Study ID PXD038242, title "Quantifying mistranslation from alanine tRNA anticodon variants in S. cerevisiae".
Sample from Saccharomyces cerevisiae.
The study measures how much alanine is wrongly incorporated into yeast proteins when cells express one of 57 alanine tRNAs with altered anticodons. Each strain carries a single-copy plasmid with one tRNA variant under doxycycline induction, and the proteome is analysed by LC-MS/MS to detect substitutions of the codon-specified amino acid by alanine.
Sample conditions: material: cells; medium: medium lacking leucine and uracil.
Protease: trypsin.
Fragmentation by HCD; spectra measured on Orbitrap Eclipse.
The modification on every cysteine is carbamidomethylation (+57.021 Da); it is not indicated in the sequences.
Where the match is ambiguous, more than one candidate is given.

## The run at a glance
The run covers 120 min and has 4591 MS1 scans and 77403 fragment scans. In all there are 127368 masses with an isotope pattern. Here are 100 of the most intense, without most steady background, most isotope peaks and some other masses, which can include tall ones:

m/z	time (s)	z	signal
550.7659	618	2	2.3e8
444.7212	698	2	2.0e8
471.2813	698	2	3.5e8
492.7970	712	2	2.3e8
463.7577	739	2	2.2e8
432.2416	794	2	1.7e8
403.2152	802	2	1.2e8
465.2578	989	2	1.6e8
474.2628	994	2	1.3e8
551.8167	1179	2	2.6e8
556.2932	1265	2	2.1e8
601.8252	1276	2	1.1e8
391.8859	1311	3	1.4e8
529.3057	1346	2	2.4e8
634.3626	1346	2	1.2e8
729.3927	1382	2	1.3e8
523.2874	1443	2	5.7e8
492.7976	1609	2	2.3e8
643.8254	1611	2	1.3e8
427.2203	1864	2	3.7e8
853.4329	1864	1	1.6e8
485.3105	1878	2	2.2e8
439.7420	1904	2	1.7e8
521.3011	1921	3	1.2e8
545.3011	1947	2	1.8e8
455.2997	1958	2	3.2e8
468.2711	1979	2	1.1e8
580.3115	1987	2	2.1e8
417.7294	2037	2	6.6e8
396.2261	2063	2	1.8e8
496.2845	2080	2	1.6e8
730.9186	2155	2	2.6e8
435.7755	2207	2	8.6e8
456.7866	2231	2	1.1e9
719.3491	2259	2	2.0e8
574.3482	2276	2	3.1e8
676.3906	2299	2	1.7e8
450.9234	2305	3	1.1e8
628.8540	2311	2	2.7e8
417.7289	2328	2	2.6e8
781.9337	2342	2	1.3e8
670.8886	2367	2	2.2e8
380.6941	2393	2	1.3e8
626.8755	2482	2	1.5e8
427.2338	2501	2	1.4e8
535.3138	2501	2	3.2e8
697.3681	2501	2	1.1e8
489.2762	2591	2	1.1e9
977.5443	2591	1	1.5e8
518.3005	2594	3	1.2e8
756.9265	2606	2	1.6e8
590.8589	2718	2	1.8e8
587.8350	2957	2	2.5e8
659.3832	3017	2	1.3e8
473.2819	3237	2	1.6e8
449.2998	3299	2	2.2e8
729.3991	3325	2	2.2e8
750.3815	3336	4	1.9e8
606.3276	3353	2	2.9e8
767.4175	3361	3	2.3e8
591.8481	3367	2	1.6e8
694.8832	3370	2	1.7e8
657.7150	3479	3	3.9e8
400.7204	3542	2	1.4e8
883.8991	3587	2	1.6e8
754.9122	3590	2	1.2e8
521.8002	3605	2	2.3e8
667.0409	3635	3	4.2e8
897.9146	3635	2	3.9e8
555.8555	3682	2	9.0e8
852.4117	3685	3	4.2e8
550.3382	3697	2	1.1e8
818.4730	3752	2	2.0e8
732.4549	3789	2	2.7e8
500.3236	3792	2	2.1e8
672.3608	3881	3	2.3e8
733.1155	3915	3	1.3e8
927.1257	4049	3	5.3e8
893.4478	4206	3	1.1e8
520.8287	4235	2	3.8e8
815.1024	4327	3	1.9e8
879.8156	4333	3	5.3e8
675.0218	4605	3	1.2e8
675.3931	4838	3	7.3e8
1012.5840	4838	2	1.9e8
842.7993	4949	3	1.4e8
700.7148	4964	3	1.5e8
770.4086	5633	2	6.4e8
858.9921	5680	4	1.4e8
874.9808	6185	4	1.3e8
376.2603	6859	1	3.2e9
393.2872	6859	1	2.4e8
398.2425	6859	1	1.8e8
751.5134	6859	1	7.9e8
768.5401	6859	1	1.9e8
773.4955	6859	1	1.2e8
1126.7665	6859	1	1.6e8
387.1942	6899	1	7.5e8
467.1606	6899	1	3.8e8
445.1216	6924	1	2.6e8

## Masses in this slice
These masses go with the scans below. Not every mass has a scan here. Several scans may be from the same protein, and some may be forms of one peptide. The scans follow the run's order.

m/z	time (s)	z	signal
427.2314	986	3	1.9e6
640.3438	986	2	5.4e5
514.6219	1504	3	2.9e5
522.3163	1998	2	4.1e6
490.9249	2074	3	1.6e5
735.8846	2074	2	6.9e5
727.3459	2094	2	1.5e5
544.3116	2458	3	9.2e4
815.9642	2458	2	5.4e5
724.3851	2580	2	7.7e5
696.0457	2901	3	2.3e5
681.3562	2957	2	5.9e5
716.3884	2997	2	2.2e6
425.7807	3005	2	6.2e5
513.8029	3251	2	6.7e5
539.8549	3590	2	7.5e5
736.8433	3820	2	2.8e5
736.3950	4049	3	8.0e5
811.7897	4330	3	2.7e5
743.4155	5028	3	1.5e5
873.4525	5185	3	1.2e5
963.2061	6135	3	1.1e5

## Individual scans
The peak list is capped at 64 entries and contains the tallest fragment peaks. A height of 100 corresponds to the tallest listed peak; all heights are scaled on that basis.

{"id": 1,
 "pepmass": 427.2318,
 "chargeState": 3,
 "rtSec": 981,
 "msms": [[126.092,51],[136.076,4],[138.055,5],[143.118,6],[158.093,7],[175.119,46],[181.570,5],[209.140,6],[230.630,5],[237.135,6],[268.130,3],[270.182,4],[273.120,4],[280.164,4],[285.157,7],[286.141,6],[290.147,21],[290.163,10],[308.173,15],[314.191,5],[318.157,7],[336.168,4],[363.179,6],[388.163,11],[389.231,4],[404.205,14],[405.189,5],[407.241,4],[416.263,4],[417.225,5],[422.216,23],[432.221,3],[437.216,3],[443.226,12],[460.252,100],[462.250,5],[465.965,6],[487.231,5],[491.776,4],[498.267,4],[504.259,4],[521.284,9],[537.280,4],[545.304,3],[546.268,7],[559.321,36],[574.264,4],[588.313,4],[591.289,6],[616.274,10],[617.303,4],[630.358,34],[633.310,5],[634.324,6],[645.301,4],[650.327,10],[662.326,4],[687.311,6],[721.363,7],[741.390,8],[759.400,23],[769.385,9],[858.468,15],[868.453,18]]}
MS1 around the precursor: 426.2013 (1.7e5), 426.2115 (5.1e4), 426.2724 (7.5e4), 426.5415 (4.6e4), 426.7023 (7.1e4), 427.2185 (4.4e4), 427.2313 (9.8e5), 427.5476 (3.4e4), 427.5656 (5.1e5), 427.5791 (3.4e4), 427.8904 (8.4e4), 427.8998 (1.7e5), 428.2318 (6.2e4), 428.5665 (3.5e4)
Interpreted peaks: imm(K(ac)-NH3) (126.09), imm(K(ac)) (143.12), y(1)-NH3 (158.09), y(1) (175.12), int. HV-CO (209.14), y(3)++ (230.63), int. HV (237.14), b(2)-NH3 (268.13), int. VK[+42.0106] (270.18), y(2)-NH3 (273.12), y(4)++ (280.16), b(2) (285.16), int. K[+42.0106]D (286.14), y(2) (290.15), int. K[+42.0106]H (308.17), b(3)-H2O (404.21), b(3)-NH3 (405.19), int. K[+42.0106]HV (407.24), b(3) (422.22), int. HVEA (437.22), y(3)-NH3 (443.23), y(3) (460.25), y(8)++ (498.27), b(4)-NH3 (504.26), b(4) (521.28), y(4) (559.32), y(5) (630.36), b(5) (650.33), b(6) (721.36), y(6)-H2O (741.39), y(6) (759.40), y(7) (858.47)
First choice: NK[+42.0106]HVEAVK[+42.0106]DR (90%)

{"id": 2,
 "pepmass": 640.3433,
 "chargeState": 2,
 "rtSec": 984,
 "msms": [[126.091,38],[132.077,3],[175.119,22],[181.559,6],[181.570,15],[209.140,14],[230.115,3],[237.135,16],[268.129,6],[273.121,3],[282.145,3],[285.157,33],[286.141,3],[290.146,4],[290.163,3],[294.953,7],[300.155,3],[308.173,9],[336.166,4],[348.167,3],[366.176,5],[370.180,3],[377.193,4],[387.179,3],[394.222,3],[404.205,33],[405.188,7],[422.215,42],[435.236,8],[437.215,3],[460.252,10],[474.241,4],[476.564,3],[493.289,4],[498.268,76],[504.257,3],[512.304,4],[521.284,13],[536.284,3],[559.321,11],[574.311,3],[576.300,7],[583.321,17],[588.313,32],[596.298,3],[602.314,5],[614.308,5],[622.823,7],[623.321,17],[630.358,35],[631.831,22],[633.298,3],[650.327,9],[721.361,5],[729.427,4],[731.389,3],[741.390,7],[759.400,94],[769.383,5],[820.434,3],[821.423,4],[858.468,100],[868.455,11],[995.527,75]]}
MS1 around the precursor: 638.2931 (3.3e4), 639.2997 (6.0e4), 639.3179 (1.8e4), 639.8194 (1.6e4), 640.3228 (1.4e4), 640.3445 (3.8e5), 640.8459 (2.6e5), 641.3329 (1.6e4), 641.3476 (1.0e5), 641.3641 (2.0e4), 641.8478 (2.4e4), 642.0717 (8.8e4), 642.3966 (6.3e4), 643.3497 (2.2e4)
Same neutral mass as scan 1, at another charge and at about the same time. Shared peaks include scan 1's y(1), y(2), y(3), y(4), y(5), y(6), y(7) and y(8)++.
Interpreted peaks: imm(K(ac)-NH3) (126.09), y(1) (175.12), int. HV-CO (209.14), int. HV (237.14), b(2)-NH3 (268.13), y(2)-NH3 (273.12), int. VEA-H2O (282.15), b(2) (285.16), int. K[+42.0106]D (286.14), y(2) (290.15), int. VEA (300.16), int. K[+42.0106]H (308.17), int. HVE-H2O (348.17), int. HVE (366.18), a(3) (394.22), b(3)-H2O (404.21), b(3)-NH3 (405.19), b(3) (422.22), int. HVEA (437.22), y(3) (460.25), a(4) (493.29), y(8)++ (498.27), b(4)-NH3 (504.26), b(4) (521.28), int. K[+42.0106]HVE (536.28), y(4) (559.32), y(9)-H2O++ (574.31), y(9)++ (583.32), y(5) (630.36), parent-NH3++ (631.83), b(5)-NH3 (633.30), b(5) (650.33), b(6) (721.36), y(6)-H2O (741.39), y(6) (759.40), b(7) (820.43), y(7) (858.47), y(8) (995.53)
First choice: NK[+42.0106]HVEAVK[+42.0106]DR (90%)

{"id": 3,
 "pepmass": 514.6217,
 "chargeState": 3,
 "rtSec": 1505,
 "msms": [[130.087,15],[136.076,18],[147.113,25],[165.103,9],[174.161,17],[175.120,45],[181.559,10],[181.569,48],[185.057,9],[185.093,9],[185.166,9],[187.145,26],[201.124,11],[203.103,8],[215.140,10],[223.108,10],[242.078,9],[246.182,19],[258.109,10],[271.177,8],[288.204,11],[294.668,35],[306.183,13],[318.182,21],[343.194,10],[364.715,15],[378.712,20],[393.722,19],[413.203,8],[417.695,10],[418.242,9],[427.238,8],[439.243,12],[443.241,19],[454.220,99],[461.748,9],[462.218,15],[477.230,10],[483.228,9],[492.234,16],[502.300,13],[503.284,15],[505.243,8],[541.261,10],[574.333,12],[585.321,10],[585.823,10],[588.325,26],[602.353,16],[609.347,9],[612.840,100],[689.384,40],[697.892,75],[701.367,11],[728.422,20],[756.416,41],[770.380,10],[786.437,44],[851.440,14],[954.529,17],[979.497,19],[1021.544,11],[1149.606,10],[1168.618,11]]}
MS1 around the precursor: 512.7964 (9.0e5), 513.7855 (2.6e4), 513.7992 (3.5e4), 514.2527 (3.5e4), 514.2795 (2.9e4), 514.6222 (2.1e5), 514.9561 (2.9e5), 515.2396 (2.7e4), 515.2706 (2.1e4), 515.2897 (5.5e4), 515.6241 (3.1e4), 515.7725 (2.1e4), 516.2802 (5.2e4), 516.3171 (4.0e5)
Interpreted peaks: y(1)-NH3 (130.09), y(1) (147.11), int. PS (185.09), y(2) (246.18), int. EQ (258.11), b(4)++ (294.67), b(2) (318.18), b(5)++ (343.19), b(6)++ (378.71), y(7)++ (393.72), int. PSVE (413.20), b(7)++ (427.24), int. NRPA (439.24), b(8)-H2O++ (461.75), y(4) (503.28), int. PSVEQ (541.26), y(5)-NH3 (585.32), b(4) (588.33), y(5) (602.35), y(11)++ (612.84), y(6) (689.38), y(12)++ (697.89), a(6) (728.42), b(6) (756.42), y(7) (786.44), y(9) (954.53), b(10) (1168.62)
First choice: FK[+42.0106]NRPAPSVEQVK (98%)

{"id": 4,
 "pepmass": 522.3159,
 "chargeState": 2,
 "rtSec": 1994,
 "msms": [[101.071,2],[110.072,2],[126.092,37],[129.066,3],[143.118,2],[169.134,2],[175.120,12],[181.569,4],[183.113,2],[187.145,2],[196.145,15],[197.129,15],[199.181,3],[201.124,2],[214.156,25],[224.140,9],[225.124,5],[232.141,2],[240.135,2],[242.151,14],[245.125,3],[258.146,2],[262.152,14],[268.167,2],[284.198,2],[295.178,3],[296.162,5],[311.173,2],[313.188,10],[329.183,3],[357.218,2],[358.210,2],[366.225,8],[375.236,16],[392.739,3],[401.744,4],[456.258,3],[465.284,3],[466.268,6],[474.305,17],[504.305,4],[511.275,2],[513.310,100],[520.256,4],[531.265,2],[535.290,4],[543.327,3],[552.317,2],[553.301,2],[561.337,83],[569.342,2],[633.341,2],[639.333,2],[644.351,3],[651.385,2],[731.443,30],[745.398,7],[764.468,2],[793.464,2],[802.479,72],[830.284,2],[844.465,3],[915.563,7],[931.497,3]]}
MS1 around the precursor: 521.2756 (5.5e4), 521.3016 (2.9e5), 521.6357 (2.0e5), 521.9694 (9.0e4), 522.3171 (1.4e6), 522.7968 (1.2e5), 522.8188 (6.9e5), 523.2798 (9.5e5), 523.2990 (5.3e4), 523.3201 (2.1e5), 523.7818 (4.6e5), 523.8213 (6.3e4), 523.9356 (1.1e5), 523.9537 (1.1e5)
Interpreted peaks: a(1) (101.07), imm(K(ac)-NH3) (126.09), imm(K(ac)) (143.12), y(1) (175.12), int. IS-H2O (183.11), int. IS (201.12), a(2) (214.16), b(2)-H2O (224.14), b(2)-NH3 (225.12), int. K[+42.0106]S-H2O (240.14), b(2) (242.15), y(2)-NH3 (245.13), int. K[+42.0106]S (258.15), y(2) (262.15), b(3)-H2O (295.18), b(3)-NH3 (296.16), int. AK[+42.0106]S-H2O (311.17), b(3) (313.19), int. AK[+42.0106]S (329.18), y(3)-NH3 (358.21), y(6)++ (366.23), y(3) (375.24), y(7)-H2O++ (392.74), y(7)++ (401.74), b(4)-H2O (465.28), b(4)-NH3 (466.27), y(4) (474.31), parent-H2O++ (513.31), y(5)-H2O (543.33), b(5)-H2O (552.32), b(5)-NH3 (553.30), y(5) (561.34), b(6)-H2O (651.39), y(6) (731.44), b(7)-H2O (764.47), y(7) (802.48), y(8) (915.56)
First choice: QLAK[+42.0106]SVISR (99%)

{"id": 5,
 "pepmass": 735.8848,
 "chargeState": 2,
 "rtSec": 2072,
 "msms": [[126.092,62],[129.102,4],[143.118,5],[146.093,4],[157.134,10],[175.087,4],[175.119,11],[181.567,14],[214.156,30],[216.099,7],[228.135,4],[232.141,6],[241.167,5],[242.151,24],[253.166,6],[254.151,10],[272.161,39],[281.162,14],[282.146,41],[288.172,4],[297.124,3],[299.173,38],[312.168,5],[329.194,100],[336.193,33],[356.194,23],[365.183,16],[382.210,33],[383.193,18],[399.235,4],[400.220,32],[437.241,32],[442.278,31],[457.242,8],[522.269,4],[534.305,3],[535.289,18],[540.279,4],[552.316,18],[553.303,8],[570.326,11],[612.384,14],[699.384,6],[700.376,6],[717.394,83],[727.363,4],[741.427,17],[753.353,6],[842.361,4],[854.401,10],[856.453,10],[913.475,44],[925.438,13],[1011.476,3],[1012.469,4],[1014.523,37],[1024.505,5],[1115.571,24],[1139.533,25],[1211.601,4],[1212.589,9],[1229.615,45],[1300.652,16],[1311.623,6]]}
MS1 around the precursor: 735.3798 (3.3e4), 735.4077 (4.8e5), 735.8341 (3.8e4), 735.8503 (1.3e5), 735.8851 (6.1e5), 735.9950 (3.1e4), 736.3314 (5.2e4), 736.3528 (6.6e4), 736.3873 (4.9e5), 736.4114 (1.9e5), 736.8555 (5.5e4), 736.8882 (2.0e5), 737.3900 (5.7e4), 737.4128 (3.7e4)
Interpreted peaks: imm(K(ac)-NH3) (126.09), a(1) (143.12), y(1) (175.12), a(2) (214.16), int. NT (216.10), y(2) (232.14), b(2) (242.15), y(3)-NH3 (312.17), y(3) (329.19), b(3) (356.19), y(4) (442.28), b(4) (457.24), b(5)-H2O (540.28), y(6) (612.38), parent-NH3++ (727.36), y(7) (741.43), b(8)-NH3 (842.36), y(8) (856.45), y(9) (913.48), b(10)-H2O (1011.48), b(10)-NH3 (1012.47), y(10) (1014.52), y(11) (1115.57), y(12)-H2O (1211.60), y(12)-NH3 (1212.59), y(12) (1229.62), y(13) (1300.65)
First choice: K[+42.0106]ANTTGDEGIIPGR (99%)

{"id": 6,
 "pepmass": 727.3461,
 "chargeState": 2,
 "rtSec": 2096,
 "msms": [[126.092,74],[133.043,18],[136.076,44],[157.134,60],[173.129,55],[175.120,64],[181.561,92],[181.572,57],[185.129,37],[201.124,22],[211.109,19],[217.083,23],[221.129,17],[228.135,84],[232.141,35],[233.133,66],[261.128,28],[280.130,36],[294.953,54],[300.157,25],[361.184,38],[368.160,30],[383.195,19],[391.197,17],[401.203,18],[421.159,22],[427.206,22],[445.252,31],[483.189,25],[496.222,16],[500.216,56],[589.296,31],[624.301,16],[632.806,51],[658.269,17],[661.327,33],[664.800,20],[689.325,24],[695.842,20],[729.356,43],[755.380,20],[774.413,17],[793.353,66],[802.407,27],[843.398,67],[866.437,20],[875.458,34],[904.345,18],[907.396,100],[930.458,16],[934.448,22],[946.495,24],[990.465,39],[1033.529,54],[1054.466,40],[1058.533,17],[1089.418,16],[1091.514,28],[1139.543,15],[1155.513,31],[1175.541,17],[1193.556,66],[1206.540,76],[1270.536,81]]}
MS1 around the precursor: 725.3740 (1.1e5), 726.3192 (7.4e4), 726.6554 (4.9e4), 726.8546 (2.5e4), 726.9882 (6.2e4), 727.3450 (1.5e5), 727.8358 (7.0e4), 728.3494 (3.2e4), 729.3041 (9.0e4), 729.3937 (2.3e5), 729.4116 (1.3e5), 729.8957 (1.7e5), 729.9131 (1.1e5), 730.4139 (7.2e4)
Interpreted peaks: imm(C(cam)) (133.04), y(1) (175.12), a(2) (233.13), b(2) (261.13), b(3) (421.16), y(4) (445.25), y(6) (661.33), b(7)-CH4SO (729.36), y(7) (774.41), b(7) (793.35), y(8) (875.46), y(9) (946.50), y(10) (1033.53), y(11)-H2O (1175.54), y(11) (1193.56)
First choice: M[+15.9949]LCSATLTDGVNR (99%)

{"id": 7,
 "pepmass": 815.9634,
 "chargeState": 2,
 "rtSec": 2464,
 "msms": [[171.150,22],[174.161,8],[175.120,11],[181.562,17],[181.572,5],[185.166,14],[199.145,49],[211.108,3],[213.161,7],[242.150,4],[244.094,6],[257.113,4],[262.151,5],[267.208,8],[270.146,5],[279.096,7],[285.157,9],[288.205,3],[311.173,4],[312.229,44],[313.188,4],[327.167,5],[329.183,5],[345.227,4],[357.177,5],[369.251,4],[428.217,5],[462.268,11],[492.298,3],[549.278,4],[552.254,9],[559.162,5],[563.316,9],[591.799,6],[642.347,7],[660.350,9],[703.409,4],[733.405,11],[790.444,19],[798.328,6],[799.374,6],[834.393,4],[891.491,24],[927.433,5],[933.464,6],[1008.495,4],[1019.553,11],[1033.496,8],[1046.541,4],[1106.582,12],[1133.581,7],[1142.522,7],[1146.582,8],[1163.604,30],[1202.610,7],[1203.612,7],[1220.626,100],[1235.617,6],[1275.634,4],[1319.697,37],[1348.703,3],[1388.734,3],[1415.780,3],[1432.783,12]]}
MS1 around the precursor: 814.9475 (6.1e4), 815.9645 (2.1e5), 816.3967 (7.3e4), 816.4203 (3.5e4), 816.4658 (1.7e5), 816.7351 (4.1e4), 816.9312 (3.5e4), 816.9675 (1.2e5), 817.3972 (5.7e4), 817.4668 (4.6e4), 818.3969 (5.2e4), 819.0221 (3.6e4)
Interpreted peaks: a(2) (171.15), y(1) (175.12), int. VI-CO (185.17), b(2) (199.15), int. VI (213.16), y(2) (262.15), int. TGK[+42.0106]-H2O (311.17), b(3) (312.23), int. TGK[+42.0106] (329.18), int. VIVG (369.25), y(4) (462.27), y(5) (563.32), y(13)++ (660.35), y(7) (790.44), y(8) (891.49), y(9) (1019.55), y(10) (1106.58), y(11)-NH3 (1146.58), y(11) (1163.60), y(12)-H2O (1202.61), y(12)-H2O isotope (1203.61), y(12) (1220.63), y(13) (1319.70), y(14) (1432.78)
First choice: VVIVGGSQTGK[+42.0106]TSLSR (99%)

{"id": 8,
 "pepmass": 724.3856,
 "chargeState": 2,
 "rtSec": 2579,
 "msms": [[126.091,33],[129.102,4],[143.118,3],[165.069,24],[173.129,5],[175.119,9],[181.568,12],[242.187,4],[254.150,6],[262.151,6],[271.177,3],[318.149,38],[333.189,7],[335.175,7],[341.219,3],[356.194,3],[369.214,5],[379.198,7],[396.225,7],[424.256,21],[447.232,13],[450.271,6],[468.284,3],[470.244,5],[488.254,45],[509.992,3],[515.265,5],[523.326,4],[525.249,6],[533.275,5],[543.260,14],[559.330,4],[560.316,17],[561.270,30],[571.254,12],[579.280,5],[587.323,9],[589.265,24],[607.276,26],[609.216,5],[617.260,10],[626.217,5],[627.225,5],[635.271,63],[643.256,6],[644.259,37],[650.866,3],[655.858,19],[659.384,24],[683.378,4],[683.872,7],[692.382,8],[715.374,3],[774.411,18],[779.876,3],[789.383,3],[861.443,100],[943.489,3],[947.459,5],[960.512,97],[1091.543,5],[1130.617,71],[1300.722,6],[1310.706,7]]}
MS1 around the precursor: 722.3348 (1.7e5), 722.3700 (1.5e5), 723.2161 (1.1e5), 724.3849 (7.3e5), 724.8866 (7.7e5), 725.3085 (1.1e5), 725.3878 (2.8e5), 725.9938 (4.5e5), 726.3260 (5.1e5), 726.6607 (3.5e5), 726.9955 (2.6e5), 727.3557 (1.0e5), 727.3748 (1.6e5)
Interpreted peaks: imm(K(ac)-NH3) (126.09), imm(K(ac)) (143.12), y(1) (175.12), b(2)-CH4SO (254.15), y(2) (262.15), b(2) (318.15), y(3) (333.19), int. K[+42.0106]K[+42.0106] (341.22), y(7)-NH3++ (379.20), b(3)-CH4SO (424.26), y(4) (447.23), b(3)-H2O (470.24), b(3) (488.25), b(4)-CH4SO (523.33), a(4) (559.33), y(5) (560.32), b(4) (587.32), y(11)++ (650.87), y(6) (659.38), parent-CH4SO++ (692.38), parent-H2O++ (715.37), y(7) (774.41), b(6) (789.38), y(8) (861.44), y(9)-NH3 (943.49), y(9) (960.51), y(10) (1130.62), y(11) (1300.72)
First choice: M[+15.9949]K[+42.0106]K[+42.0106]VSDVLNASR (90%)

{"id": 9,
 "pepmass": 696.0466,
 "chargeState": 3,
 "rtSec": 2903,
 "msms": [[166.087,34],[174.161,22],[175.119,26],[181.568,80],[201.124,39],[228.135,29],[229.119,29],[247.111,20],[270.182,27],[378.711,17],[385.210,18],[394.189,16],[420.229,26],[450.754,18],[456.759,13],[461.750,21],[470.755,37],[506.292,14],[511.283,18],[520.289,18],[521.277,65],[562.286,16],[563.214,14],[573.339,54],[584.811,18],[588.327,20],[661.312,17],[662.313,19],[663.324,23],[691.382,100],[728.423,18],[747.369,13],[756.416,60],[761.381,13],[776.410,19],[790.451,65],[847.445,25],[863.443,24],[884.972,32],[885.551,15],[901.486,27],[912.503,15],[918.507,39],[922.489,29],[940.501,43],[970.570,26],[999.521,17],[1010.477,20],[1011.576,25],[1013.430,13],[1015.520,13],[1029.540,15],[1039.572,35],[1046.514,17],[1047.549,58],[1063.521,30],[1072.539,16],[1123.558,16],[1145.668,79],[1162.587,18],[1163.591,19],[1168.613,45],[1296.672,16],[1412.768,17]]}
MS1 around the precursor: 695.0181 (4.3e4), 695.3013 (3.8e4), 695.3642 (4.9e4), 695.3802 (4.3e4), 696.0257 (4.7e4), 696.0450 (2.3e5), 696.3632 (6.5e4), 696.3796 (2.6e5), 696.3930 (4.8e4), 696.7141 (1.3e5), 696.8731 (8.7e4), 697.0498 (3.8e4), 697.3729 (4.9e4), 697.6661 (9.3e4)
Against scan 3, this peptide measures about 544.27 Da heavier. Recurring here: scan 3's b(4), b(6), b(6)++ and b(10). Shifted by that mass, divided by the ion's charge: that scan's y(1) to 691.38 (y(5) here), y(2) to 790.45 (y(6) here), y(4) to 1047.55 (y(8) here), y(11)++ to 884.97 (y(15)++ here).
Interpreted peaks: int. VE-CO (201.12), int. QV (228.14), int. VE (229.12), int. VK[+42.0106] (270.18), b(6)++ (378.71), y(3) (420.23), y(7)-H2O++ (450.75), b(8)-H2O++ (461.75), b(8)++ (470.76), b(9)-H2O++ (511.28), b(9)++ (520.29), y(4) (521.28), b(10)++ (584.81), b(4) (588.33), y(5) (691.38), a(6) (728.42), b(6) (756.42), y(6) (790.45), y(15)++ (884.97), y(7)-NH3 (901.49), a(8) (912.50), y(7) (918.51), b(8)-H2O (922.49), b(8) (940.50), a(9) (1011.58), y(8)-H2O (1029.54), b(9) (1039.57), y(8) (1047.55), b(10) (1168.61), b(11) (1296.67)
First choice: FK[+42.0106]NRPAPSVEQVK[+42.0106]TCLK (90%)

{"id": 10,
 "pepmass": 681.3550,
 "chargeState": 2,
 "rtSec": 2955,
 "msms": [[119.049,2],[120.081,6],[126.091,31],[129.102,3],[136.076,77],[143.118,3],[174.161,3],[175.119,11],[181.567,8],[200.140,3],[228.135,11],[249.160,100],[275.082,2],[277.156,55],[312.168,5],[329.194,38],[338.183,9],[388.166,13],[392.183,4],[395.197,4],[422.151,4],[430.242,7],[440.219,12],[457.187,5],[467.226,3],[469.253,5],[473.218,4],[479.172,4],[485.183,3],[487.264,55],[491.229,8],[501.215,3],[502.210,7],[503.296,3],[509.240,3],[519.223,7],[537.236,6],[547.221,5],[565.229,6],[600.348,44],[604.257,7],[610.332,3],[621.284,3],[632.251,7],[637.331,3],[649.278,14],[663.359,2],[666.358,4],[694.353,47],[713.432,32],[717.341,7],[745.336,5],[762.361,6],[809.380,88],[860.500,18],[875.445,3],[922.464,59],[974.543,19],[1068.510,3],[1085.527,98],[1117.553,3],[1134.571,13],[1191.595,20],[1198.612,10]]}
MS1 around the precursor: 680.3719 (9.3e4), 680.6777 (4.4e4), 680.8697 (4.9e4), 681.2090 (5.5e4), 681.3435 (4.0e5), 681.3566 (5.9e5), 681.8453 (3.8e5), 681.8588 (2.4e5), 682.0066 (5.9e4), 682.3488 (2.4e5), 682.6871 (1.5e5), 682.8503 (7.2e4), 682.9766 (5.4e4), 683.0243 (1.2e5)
Interpreted peaks: imm(F) (120.08), imm(K(ac)-NH3) (126.09), a(1) (143.12), y(1) (175.12), a(2) (200.14), b(2) (228.14), y(3)-NH3 (312.17), y(3) (329.19), b(3) (388.17), int. CNF (422.15), y(4) (430.24), y(5)-H2O (469.25), int. GCNF (479.17), b(4)-NH3 (485.18), y(5) (487.26), b(4) (502.21), y(6) (600.35), a(5) (621.28), b(5)-NH3 (632.25), b(5) (649.28), y(7) (713.43), b(6)-NH3 (745.34), b(6) (762.36), y(8) (860.50), b(7) (875.45), y(9) (974.54), y(10)-NH3 (1117.55), y(10) (1134.57), y(11) (1191.60)
First choice: K[+42.0106]GCNFIIGTPGR (99%)

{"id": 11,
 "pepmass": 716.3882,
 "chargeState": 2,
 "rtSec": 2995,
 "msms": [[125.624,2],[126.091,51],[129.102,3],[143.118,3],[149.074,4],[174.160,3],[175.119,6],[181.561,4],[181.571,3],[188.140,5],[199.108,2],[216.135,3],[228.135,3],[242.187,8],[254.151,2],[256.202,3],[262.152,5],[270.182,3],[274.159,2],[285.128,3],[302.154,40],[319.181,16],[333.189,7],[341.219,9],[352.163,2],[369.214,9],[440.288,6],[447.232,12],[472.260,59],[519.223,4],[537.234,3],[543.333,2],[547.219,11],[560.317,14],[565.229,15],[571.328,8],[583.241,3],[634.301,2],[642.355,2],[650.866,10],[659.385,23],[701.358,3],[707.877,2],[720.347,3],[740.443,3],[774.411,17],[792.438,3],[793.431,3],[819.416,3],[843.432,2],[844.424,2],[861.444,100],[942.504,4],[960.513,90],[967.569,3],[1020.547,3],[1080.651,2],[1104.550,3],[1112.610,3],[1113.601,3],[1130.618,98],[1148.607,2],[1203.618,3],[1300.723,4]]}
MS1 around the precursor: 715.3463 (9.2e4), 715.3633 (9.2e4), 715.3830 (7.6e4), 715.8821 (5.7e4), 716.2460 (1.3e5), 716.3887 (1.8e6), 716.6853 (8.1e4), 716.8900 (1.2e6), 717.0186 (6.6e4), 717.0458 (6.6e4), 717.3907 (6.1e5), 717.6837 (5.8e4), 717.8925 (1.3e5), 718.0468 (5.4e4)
Relative to scan 8, the neutral mass is about 15.99 Da lighter. The peaks in common include scan 8's y(5), y(6), y(7), y(8), y(9), y(10), y(11) and y(11)++. Moved by the same mass: scan 8's b(2) to 302.15, b(3) to 472.26, b(4) to 571.33.
Interpreted peaks: imm(K(ac)-NH3) (126.09), imm(K(ac)) (143.12), y(1) (175.12), int. LN (228.14), int. K[+42.0106]V-CO (242.19), y(2) (262.15), int. K[+42.0106]V (270.18), a(2) (274.16), b(2)-NH3 (285.13), b(2) (302.15), y(3) (333.19), int. K[+42.0106]K[+42.0106] (341.22), int. K[+42.0106]K[+42.0106]V (440.29), y(4) (447.23), b(3) (472.26), a(4) (543.33), y(5) (560.32), b(4) (571.33), y(6)-NH3 (642.36), y(11)++ (650.87), y(6) (659.39), parent-NH3++ (707.88), y(7) (774.41), y(8)-H2O (843.43), y(8)-NH3 (844.42), y(8) (861.44), y(9)-H2O (942.50), y(9) (960.51), y(10)-H2O (1112.61), y(10)-NH3 (1113.60), y(10) (1130.62), y(11) (1300.72)
First choice: MK[+42.0106]K[+42.0106]VSDVLNASR (90%)

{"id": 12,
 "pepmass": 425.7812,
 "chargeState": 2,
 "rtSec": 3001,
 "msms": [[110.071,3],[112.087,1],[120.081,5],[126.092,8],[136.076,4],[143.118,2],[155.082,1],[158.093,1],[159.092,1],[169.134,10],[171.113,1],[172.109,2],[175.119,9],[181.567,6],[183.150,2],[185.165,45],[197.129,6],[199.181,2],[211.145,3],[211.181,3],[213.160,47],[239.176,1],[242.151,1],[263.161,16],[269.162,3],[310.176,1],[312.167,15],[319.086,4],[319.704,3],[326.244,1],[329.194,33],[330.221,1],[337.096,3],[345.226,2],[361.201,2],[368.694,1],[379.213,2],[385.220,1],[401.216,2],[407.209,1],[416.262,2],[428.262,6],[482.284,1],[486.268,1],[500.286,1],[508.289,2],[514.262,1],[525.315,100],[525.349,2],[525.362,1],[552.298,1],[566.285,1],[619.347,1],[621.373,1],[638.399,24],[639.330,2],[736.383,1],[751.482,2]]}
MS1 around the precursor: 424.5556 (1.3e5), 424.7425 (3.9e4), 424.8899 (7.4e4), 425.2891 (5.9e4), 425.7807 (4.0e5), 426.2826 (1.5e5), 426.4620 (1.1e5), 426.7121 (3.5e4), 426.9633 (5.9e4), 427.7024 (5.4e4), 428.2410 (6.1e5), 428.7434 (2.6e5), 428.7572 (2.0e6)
Interpreted peaks: imm(R-NH3) (112.09), int. PG (155.08), y(1)-NH3 (158.09), int. PV-CO (169.13), y(1) (175.12), int. LP-CO (183.15), a(2) (185.17), int. PV (197.13), int. LP (211.15), b(2) (213.16), y(5)++ (263.16), y(3)-NH3 (312.17), y(6)++ (319.70), b(3) (326.24), y(3) (329.19), y(4) (428.26), y(5)-NH3 (508.29), y(5) (525.32), y(6)-NH3 (621.37), y(6) (638.40), y(7) (751.48)
First choice: VLLPVPGR (99%)
Further peaks fit a co-eluting peptide: RLDEFEEFHVPER/4 at m/z 426.46, with b(3) (385.22), y(3) (401.22), y(4) (500.29), b(4) (514.26)

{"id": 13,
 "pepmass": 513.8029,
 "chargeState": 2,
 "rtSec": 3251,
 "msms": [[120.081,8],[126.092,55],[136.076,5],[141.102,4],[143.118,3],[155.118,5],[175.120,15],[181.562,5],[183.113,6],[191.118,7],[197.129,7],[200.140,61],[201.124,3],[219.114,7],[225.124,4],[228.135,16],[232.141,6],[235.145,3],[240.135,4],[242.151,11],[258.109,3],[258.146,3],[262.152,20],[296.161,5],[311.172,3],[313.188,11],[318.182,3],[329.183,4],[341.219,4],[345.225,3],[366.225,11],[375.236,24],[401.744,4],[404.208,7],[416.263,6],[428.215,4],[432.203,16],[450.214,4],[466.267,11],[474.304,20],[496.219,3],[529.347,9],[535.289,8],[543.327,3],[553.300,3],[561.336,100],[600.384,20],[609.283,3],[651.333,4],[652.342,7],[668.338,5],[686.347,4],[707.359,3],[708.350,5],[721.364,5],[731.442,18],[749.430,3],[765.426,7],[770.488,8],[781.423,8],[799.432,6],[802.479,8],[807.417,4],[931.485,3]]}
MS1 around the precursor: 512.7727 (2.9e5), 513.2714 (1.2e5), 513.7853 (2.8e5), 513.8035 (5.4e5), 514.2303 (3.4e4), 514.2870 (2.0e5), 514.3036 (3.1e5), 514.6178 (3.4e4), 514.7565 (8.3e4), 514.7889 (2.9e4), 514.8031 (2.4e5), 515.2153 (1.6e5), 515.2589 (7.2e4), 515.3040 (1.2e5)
Against scan 4, this peptide measures about 17.03 Da lighter. Shared peaks include scan 4's y(2), y(3), y(4), y(5), y(6), y(6)++, y(7) and y(7)++. Moved by the same mass: scan 4's b(2) to 225.12, b(3) to 296.16.
Interpreted peaks: imm(K(ac)-NH3) (126.09), imm(K(ac)) (143.12), y(1) (175.12), int. IS-H2O (183.11), a(2) (197.13), int. IS (201.12), b(2) (225.12), int. K[+42.0106]S-H2O (240.14), int. AK[+42.0106] (242.15), int. K[+42.0106]S (258.15), y(2) (262.15), b(3) (296.16), int. AK[+42.0106]S-H2O (311.17), int. AK[+42.0106]S (329.18), y(6)++ (366.23), y(3) (375.24), y(7)++ (401.74), b(4) (466.27), y(4) (474.30), b(5)-H2O (535.29), y(5)-H2O (543.33), b(5) (553.30), y(5) (561.34), y(6) (731.44), y(7) (802.48)
First choice: [-17.0265]-QLAK[+42.0106]SVISR (99%)

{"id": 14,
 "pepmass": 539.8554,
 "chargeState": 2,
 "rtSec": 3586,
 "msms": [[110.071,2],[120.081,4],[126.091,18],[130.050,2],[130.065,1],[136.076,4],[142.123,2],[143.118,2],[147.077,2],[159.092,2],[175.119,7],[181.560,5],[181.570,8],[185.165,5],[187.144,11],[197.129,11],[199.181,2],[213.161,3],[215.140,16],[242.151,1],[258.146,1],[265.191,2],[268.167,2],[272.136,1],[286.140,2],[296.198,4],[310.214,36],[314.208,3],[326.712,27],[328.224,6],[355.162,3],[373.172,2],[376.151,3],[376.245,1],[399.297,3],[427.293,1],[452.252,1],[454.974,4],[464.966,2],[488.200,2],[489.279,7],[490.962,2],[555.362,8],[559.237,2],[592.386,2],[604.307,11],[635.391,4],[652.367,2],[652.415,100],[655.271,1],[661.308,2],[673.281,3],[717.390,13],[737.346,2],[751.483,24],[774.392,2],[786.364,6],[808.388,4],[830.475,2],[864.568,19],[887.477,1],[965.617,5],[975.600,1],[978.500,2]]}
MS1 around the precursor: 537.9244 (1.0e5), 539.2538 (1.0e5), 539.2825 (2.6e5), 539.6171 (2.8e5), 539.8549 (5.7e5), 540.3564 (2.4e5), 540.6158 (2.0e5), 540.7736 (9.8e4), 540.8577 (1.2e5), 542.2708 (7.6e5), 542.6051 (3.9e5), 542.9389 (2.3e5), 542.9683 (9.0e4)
Interpreted peaks: imm(K(ac)-NH3) (126.09), imm(K(ac)) (143.12), y(1) (175.12), int. IV-CO (185.17), a(2) (187.14), b(2)-H2O (197.13), int. IV (213.16), b(2) (215.14), int. PK[+42.0106] (268.17), int. TIV-H2O (296.20), b(3)-H2O (310.21), int. TIV (314.21), y(5)++ (326.71), b(3) (328.22), y(6)++ (376.25), a(4) (399.30), b(4) (427.29), y(4) (555.36), y(5)-NH3 (635.39), y(5) (652.42), y(6) (751.48), y(7) (864.57), y(8) (965.62)
First choice: ITIVPPK[+42.0106]LR (99%)

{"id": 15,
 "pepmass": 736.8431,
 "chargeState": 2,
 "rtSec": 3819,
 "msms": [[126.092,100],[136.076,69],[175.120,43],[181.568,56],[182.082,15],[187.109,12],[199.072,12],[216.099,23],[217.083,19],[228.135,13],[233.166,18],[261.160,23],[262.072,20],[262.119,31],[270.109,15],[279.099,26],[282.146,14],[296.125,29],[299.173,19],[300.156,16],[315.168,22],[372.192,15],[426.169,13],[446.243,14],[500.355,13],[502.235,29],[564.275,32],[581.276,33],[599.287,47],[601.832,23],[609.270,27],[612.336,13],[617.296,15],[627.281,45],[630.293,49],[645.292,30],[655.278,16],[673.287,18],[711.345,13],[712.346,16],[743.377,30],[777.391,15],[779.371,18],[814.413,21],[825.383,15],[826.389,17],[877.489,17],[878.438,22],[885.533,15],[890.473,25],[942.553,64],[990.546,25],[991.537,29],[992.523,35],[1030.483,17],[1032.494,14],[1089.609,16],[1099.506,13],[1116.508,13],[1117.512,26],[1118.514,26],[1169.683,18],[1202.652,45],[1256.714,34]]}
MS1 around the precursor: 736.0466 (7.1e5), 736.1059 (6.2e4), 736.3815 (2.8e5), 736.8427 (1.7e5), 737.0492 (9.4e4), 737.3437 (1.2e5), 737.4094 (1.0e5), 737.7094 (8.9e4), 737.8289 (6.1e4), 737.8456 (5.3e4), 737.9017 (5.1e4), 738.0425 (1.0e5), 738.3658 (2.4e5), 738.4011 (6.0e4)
Interpreted peaks: imm(K(ac)-NH3) (126.09), imm(Y) (136.08), y(1) (182.08), y(2)-NH3 (279.10), y(2) (296.13), b(6)++ (372.19), y(3)-NH3 (426.17), b(4) (502.24), b(5) (630.29), b(6) (743.38), b(7) (814.41), y(7)-H2O (825.38), b(9) (1030.48)
First choice: MAEK[+42.0106]QIASEFNY (95%)

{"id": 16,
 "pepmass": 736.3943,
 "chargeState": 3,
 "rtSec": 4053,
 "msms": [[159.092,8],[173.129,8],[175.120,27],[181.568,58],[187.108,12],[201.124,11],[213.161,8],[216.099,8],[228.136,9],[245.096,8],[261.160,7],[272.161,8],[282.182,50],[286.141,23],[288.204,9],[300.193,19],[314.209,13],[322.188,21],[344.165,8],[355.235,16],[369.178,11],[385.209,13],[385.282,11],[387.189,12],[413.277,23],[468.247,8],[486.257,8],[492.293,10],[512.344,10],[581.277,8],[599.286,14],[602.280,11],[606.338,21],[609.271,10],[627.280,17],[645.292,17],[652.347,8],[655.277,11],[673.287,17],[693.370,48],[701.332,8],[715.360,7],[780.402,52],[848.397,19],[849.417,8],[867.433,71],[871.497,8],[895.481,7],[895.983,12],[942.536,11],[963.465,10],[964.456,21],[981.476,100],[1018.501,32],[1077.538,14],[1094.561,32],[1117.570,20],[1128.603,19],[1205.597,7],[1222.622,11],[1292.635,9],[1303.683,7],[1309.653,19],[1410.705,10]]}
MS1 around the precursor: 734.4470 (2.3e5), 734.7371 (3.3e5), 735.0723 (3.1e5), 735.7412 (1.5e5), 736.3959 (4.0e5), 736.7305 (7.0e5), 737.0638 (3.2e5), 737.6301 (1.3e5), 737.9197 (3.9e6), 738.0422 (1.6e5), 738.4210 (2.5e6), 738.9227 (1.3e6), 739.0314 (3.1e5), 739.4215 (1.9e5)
Interpreted peaks: int. SL-CO (173.13), y(1) (175.12), b(2) (187.11), int. SL (201.12), int. LV (213.16), int. SQ (216.10), int. LN (228.14), int. K[+42.0106]T (272.16), b(3)-H2O (282.18), int. DK[+42.0106] (286.14), b(3) (300.19), int. SLL (314.21), y(2) (322.19), int. DK[+42.0106]T-H2O (369.18), int. VDK[+42.0106] (385.21), a(4) (385.28), int. DK[+42.0106]T (387.19), b(4) (413.28), int. VDK[+42.0106]T (486.26), y(3) (492.29), b(5) (512.34), y(4) (606.34), y(5) (693.37), y(6) (780.40), y(7)-H2O (849.42), y(7) (867.43), y(8)-H2O (963.47), y(8)-NH3 (964.46), y(8) (981.48), y(9)-NH3 (1077.54), y(9) (1094.56), y(10)-NH3 (1205.60), y(10) (1222.62), y(11)-NH3 (1292.64), y(11) (1309.65), y(12) (1410.71)
First choice: VSLLVDK[+42.0106]TSQLNSSSNK[+42.0106]FR (90%)

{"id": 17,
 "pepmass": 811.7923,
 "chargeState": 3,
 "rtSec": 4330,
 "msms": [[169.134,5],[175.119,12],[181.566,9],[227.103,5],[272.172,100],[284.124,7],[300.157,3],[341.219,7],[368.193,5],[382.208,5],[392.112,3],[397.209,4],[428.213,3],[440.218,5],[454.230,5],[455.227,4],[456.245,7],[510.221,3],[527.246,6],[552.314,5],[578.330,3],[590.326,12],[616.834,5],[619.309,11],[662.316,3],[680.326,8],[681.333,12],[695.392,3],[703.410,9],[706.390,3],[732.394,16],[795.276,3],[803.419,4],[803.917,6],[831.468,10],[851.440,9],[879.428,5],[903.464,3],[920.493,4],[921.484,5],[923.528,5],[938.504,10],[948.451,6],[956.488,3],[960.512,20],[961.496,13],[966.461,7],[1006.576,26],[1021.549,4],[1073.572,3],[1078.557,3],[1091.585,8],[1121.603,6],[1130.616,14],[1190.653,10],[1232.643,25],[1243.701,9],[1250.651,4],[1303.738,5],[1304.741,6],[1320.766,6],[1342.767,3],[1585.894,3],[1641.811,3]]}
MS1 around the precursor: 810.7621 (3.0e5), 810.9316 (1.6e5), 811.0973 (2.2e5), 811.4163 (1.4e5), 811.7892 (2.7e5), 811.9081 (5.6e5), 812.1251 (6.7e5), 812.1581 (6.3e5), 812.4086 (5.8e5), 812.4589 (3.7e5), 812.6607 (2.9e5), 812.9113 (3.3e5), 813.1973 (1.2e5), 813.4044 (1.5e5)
Interpreted peaks: y(1) (175.12), int. K[+42.0106]EQ (428.21), b(5) (578.33), y(5) (590.33), y(6) (703.41), b(6) (706.39), y(7) (831.47), b(8)-H2O (903.46), b(8) (921.48), y(8) (960.51), b(17)-NH3++ (1021.55), b(18)++ (1073.57), b(9) (1091.59), b(19)-NH3++ (1121.60), y(9) (1130.62), b(10) (1190.65), y(10) (1243.70), b(11) (1303.74), b(11) isotope (1304.74), y(11) (1342.77)
First choice: VLDHLQNTK[+42.0106]VIK[+42.0106]EQLSQSLR (90%)

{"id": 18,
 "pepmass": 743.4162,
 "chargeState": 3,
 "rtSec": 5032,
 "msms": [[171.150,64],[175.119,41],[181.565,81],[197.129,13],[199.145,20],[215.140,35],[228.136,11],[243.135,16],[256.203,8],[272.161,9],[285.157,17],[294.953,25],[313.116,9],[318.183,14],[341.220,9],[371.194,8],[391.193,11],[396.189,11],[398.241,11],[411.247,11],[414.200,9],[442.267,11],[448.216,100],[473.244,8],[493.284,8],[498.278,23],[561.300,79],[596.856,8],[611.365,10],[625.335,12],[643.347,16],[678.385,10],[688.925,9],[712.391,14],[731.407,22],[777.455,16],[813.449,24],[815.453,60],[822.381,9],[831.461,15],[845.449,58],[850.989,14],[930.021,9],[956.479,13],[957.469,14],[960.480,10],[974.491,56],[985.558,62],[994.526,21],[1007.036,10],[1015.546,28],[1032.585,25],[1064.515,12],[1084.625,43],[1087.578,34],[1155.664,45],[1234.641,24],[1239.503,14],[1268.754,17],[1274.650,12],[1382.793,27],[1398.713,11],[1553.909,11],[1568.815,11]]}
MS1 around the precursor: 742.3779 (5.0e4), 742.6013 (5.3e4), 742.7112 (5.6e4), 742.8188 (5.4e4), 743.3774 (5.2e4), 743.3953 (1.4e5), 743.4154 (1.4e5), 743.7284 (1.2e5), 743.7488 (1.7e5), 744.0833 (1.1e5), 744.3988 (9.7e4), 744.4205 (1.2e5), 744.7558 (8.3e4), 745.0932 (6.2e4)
Interpreted peaks: a(2) (171.15), y(1) (175.12), b(2) (199.15), int. GFI (318.18), int. AVK[+42.0106] (341.22), b(4) (371.19), int. K[+42.0106]NL (398.24), y(3) (411.25), y(8)++ (493.28), y(4) (498.28), y(5) (611.37), y(7) (815.45), b(9) (960.48), y(8) (985.56), y(18)-NH3++ (1007.04), y(18)++ (1015.55), y(9) (1084.63), y(10) (1155.66), y(11) (1268.75), y(12) (1382.79)
First choice: VVGDSAFK[+42.0106]NLAVK[+42.0106]GFISHVR (80%)

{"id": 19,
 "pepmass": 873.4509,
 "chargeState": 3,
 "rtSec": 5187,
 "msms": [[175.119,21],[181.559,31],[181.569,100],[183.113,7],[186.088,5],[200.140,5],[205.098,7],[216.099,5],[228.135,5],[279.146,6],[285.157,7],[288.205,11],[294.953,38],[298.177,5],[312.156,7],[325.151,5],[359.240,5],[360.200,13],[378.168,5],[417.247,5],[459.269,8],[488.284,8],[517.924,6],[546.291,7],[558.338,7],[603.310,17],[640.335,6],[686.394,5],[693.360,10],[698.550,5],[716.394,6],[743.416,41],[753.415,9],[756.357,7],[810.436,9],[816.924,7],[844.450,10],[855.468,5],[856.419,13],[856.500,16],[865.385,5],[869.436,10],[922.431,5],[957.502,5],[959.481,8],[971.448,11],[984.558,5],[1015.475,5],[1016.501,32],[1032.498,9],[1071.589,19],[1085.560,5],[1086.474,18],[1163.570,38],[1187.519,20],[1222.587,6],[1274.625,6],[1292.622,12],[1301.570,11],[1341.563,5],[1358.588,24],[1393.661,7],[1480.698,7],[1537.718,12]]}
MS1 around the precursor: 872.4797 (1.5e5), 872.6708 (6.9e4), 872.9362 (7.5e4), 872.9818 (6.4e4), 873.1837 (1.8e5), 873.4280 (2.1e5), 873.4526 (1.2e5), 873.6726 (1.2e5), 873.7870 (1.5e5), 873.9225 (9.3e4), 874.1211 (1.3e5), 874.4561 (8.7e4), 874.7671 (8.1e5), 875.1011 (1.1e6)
Interpreted peaks: y(1) (175.12), a(2) (200.14), b(2) (228.14), int. GQV (285.16), y(3) (360.20), y(4) (459.27), y(5) (558.34), y(6) (686.39), y(7) (743.42), b(6) (756.36), y(8) (856.50), b(7) (869.44), y(9) (984.56), b(8)-NH3 (1015.48), b(8) (1032.50), y(10) (1071.59), b(10) (1274.63)
First choice: INENK[+42.0106]DLYLECISQLGQVVGQR (98%)

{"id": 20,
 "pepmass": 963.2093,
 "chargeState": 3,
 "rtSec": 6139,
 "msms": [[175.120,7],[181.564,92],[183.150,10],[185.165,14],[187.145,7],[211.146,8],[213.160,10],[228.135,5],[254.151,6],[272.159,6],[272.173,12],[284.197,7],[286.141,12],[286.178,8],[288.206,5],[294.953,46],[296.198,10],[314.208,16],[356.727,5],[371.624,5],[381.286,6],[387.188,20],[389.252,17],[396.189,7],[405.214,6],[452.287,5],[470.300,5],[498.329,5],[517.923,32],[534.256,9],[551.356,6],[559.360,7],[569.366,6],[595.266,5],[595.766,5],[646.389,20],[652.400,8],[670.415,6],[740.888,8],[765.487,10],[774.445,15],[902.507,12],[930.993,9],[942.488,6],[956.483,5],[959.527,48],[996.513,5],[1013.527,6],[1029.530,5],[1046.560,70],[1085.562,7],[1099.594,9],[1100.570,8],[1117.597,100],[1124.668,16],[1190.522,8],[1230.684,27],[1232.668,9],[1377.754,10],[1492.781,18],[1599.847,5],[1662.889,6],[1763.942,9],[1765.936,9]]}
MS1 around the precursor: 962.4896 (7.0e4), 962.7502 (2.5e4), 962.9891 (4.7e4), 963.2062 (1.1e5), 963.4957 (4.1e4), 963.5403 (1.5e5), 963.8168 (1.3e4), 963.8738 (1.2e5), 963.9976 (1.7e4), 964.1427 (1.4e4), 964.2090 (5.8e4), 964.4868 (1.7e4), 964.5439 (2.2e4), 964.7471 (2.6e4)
Interpreted peaks: y(1) (175.12), a(2) (185.17), b(2) (213.16), int. LN (228.14), int. K[+42.0106]D (286.14), int. TLA (286.18), y(2) (288.21), b(3)-H2O (296.20), b(3) (314.21), int. TK[+42.0106]D (387.19), y(3) (389.25), b(5) (498.33), int. TK[+42.0106]DF (534.26), b(6)-H2O (551.36), y(4) (559.36), b(6) (569.37), y(5) (646.39), b(7)-H2O (652.40), b(7) (670.42), b(8)-H2O (765.49), y(6) (774.45), y(7) (902.51), y(8) (959.53), y(9)-NH3 (1029.53), y(9) (1046.56), y(10)-H2O (1099.59), y(10)-NH3 (1100.57), y(10) (1117.60), b(11) (1124.67), y(11) (1230.68), y(12) (1377.75), y(13) (1492.78), y(14) (1662.89), y(15) (1763.94)
First choice: LVTLAATLNNITK[+42.0106]DFIASGQQSK[+42.0106]TLR (90%)

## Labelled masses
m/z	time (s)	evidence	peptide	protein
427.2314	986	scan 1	NK[+42.0106]HVEAVK[+42.0106]DR	ATP4
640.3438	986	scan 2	NK[+42.0106]HVEAVK[+42.0106]DR	ATP4
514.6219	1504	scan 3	FK[+42.0106]NRPAPSVEQVK	HOM2
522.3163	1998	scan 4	QLAK[+42.0106]SVISR	ATP4
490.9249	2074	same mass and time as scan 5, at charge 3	K[+42.0106]ANTTGDEGIIPGR	DBP7
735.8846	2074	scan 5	K[+42.0106]ANTTGDEGIIPGR	DBP7
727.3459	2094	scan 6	M[+15.9949]LCSATLTDGVNR	DBP7
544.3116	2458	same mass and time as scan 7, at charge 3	VVIVGGSQTGK[+42.0106]TSLSR	CLP1
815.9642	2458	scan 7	VVIVGGSQTGK[+42.0106]TSLSR	CLP1
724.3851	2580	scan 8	M[+15.9949]K[+42.0106]K[+42.0106]VSDVLNASR	ATP4
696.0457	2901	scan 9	FK[+42.0106]NRPAPSVEQVK[+42.0106]TCLK	HOM2
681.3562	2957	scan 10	K[+42.0106]GCNFIIGTPGR	DBP7
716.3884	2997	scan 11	MK[+42.0106]K[+42.0106]VSDVLNASR	ATP4
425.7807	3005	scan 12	VLLPVPGR	CLP1
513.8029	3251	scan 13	[-17.0265]-QLAK[+42.0106]SVISR	ATP4
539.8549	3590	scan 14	ITIVPPK[+42.0106]LR	DBP7
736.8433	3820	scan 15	MAEK[+42.0106]QIASEFNY	DBP7
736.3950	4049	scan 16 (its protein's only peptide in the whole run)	VSLLVDK[+42.0106]TSQLNSSSNK[+42.0106]FR	NYV1 (rests on one peptide)
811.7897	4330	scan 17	VLDHLQNTK[+42.0106]VIK[+42.0106]EQLSQSLR	DBP7
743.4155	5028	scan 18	VVGDSAFK[+42.0106]NLAVK[+42.0106]GFISHVR (uncertain)	DBP7, if the peptide is right
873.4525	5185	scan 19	INENK[+42.0106]DLYLECISQLGQVVGQR	CLP1
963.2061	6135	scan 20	LVTLAATLNNITK[+42.0106]DFIASGQQSK[+42.0106]TLR	DBP7

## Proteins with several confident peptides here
- Scans 1, 2, 4, 8, 11 and 13: 3 peptides of ATP synthase subunit 4, mitochondrial (ATP4, P05626). These scans cover residues 120-141 and 206-214 of its 244 residues.
- Scans 3 and 9: 2 peptides of Aspartate-semialdehyde dehydrogenase (HOM2, P13663). These scans cover residues 264-280 of its 365 residues.
- Scans 5, 6, 10, 14, 15, 17 and 20: 7 peptides of ATP-dependent RNA helicase DBP7 (DBP7, P36120). These scans cover residues 53-66, 271-302, 348-360, 394-428 and 731-742 of its 742 residues. Scan 18 may belong here too.
- Scans 7, 12 and 19: 3 peptides of mRNA cleavage and polyadenylation factor CLP1 (CLP1, Q08685). These scans cover residues 126-141, 215-236 and 423-430 of its 445 residues.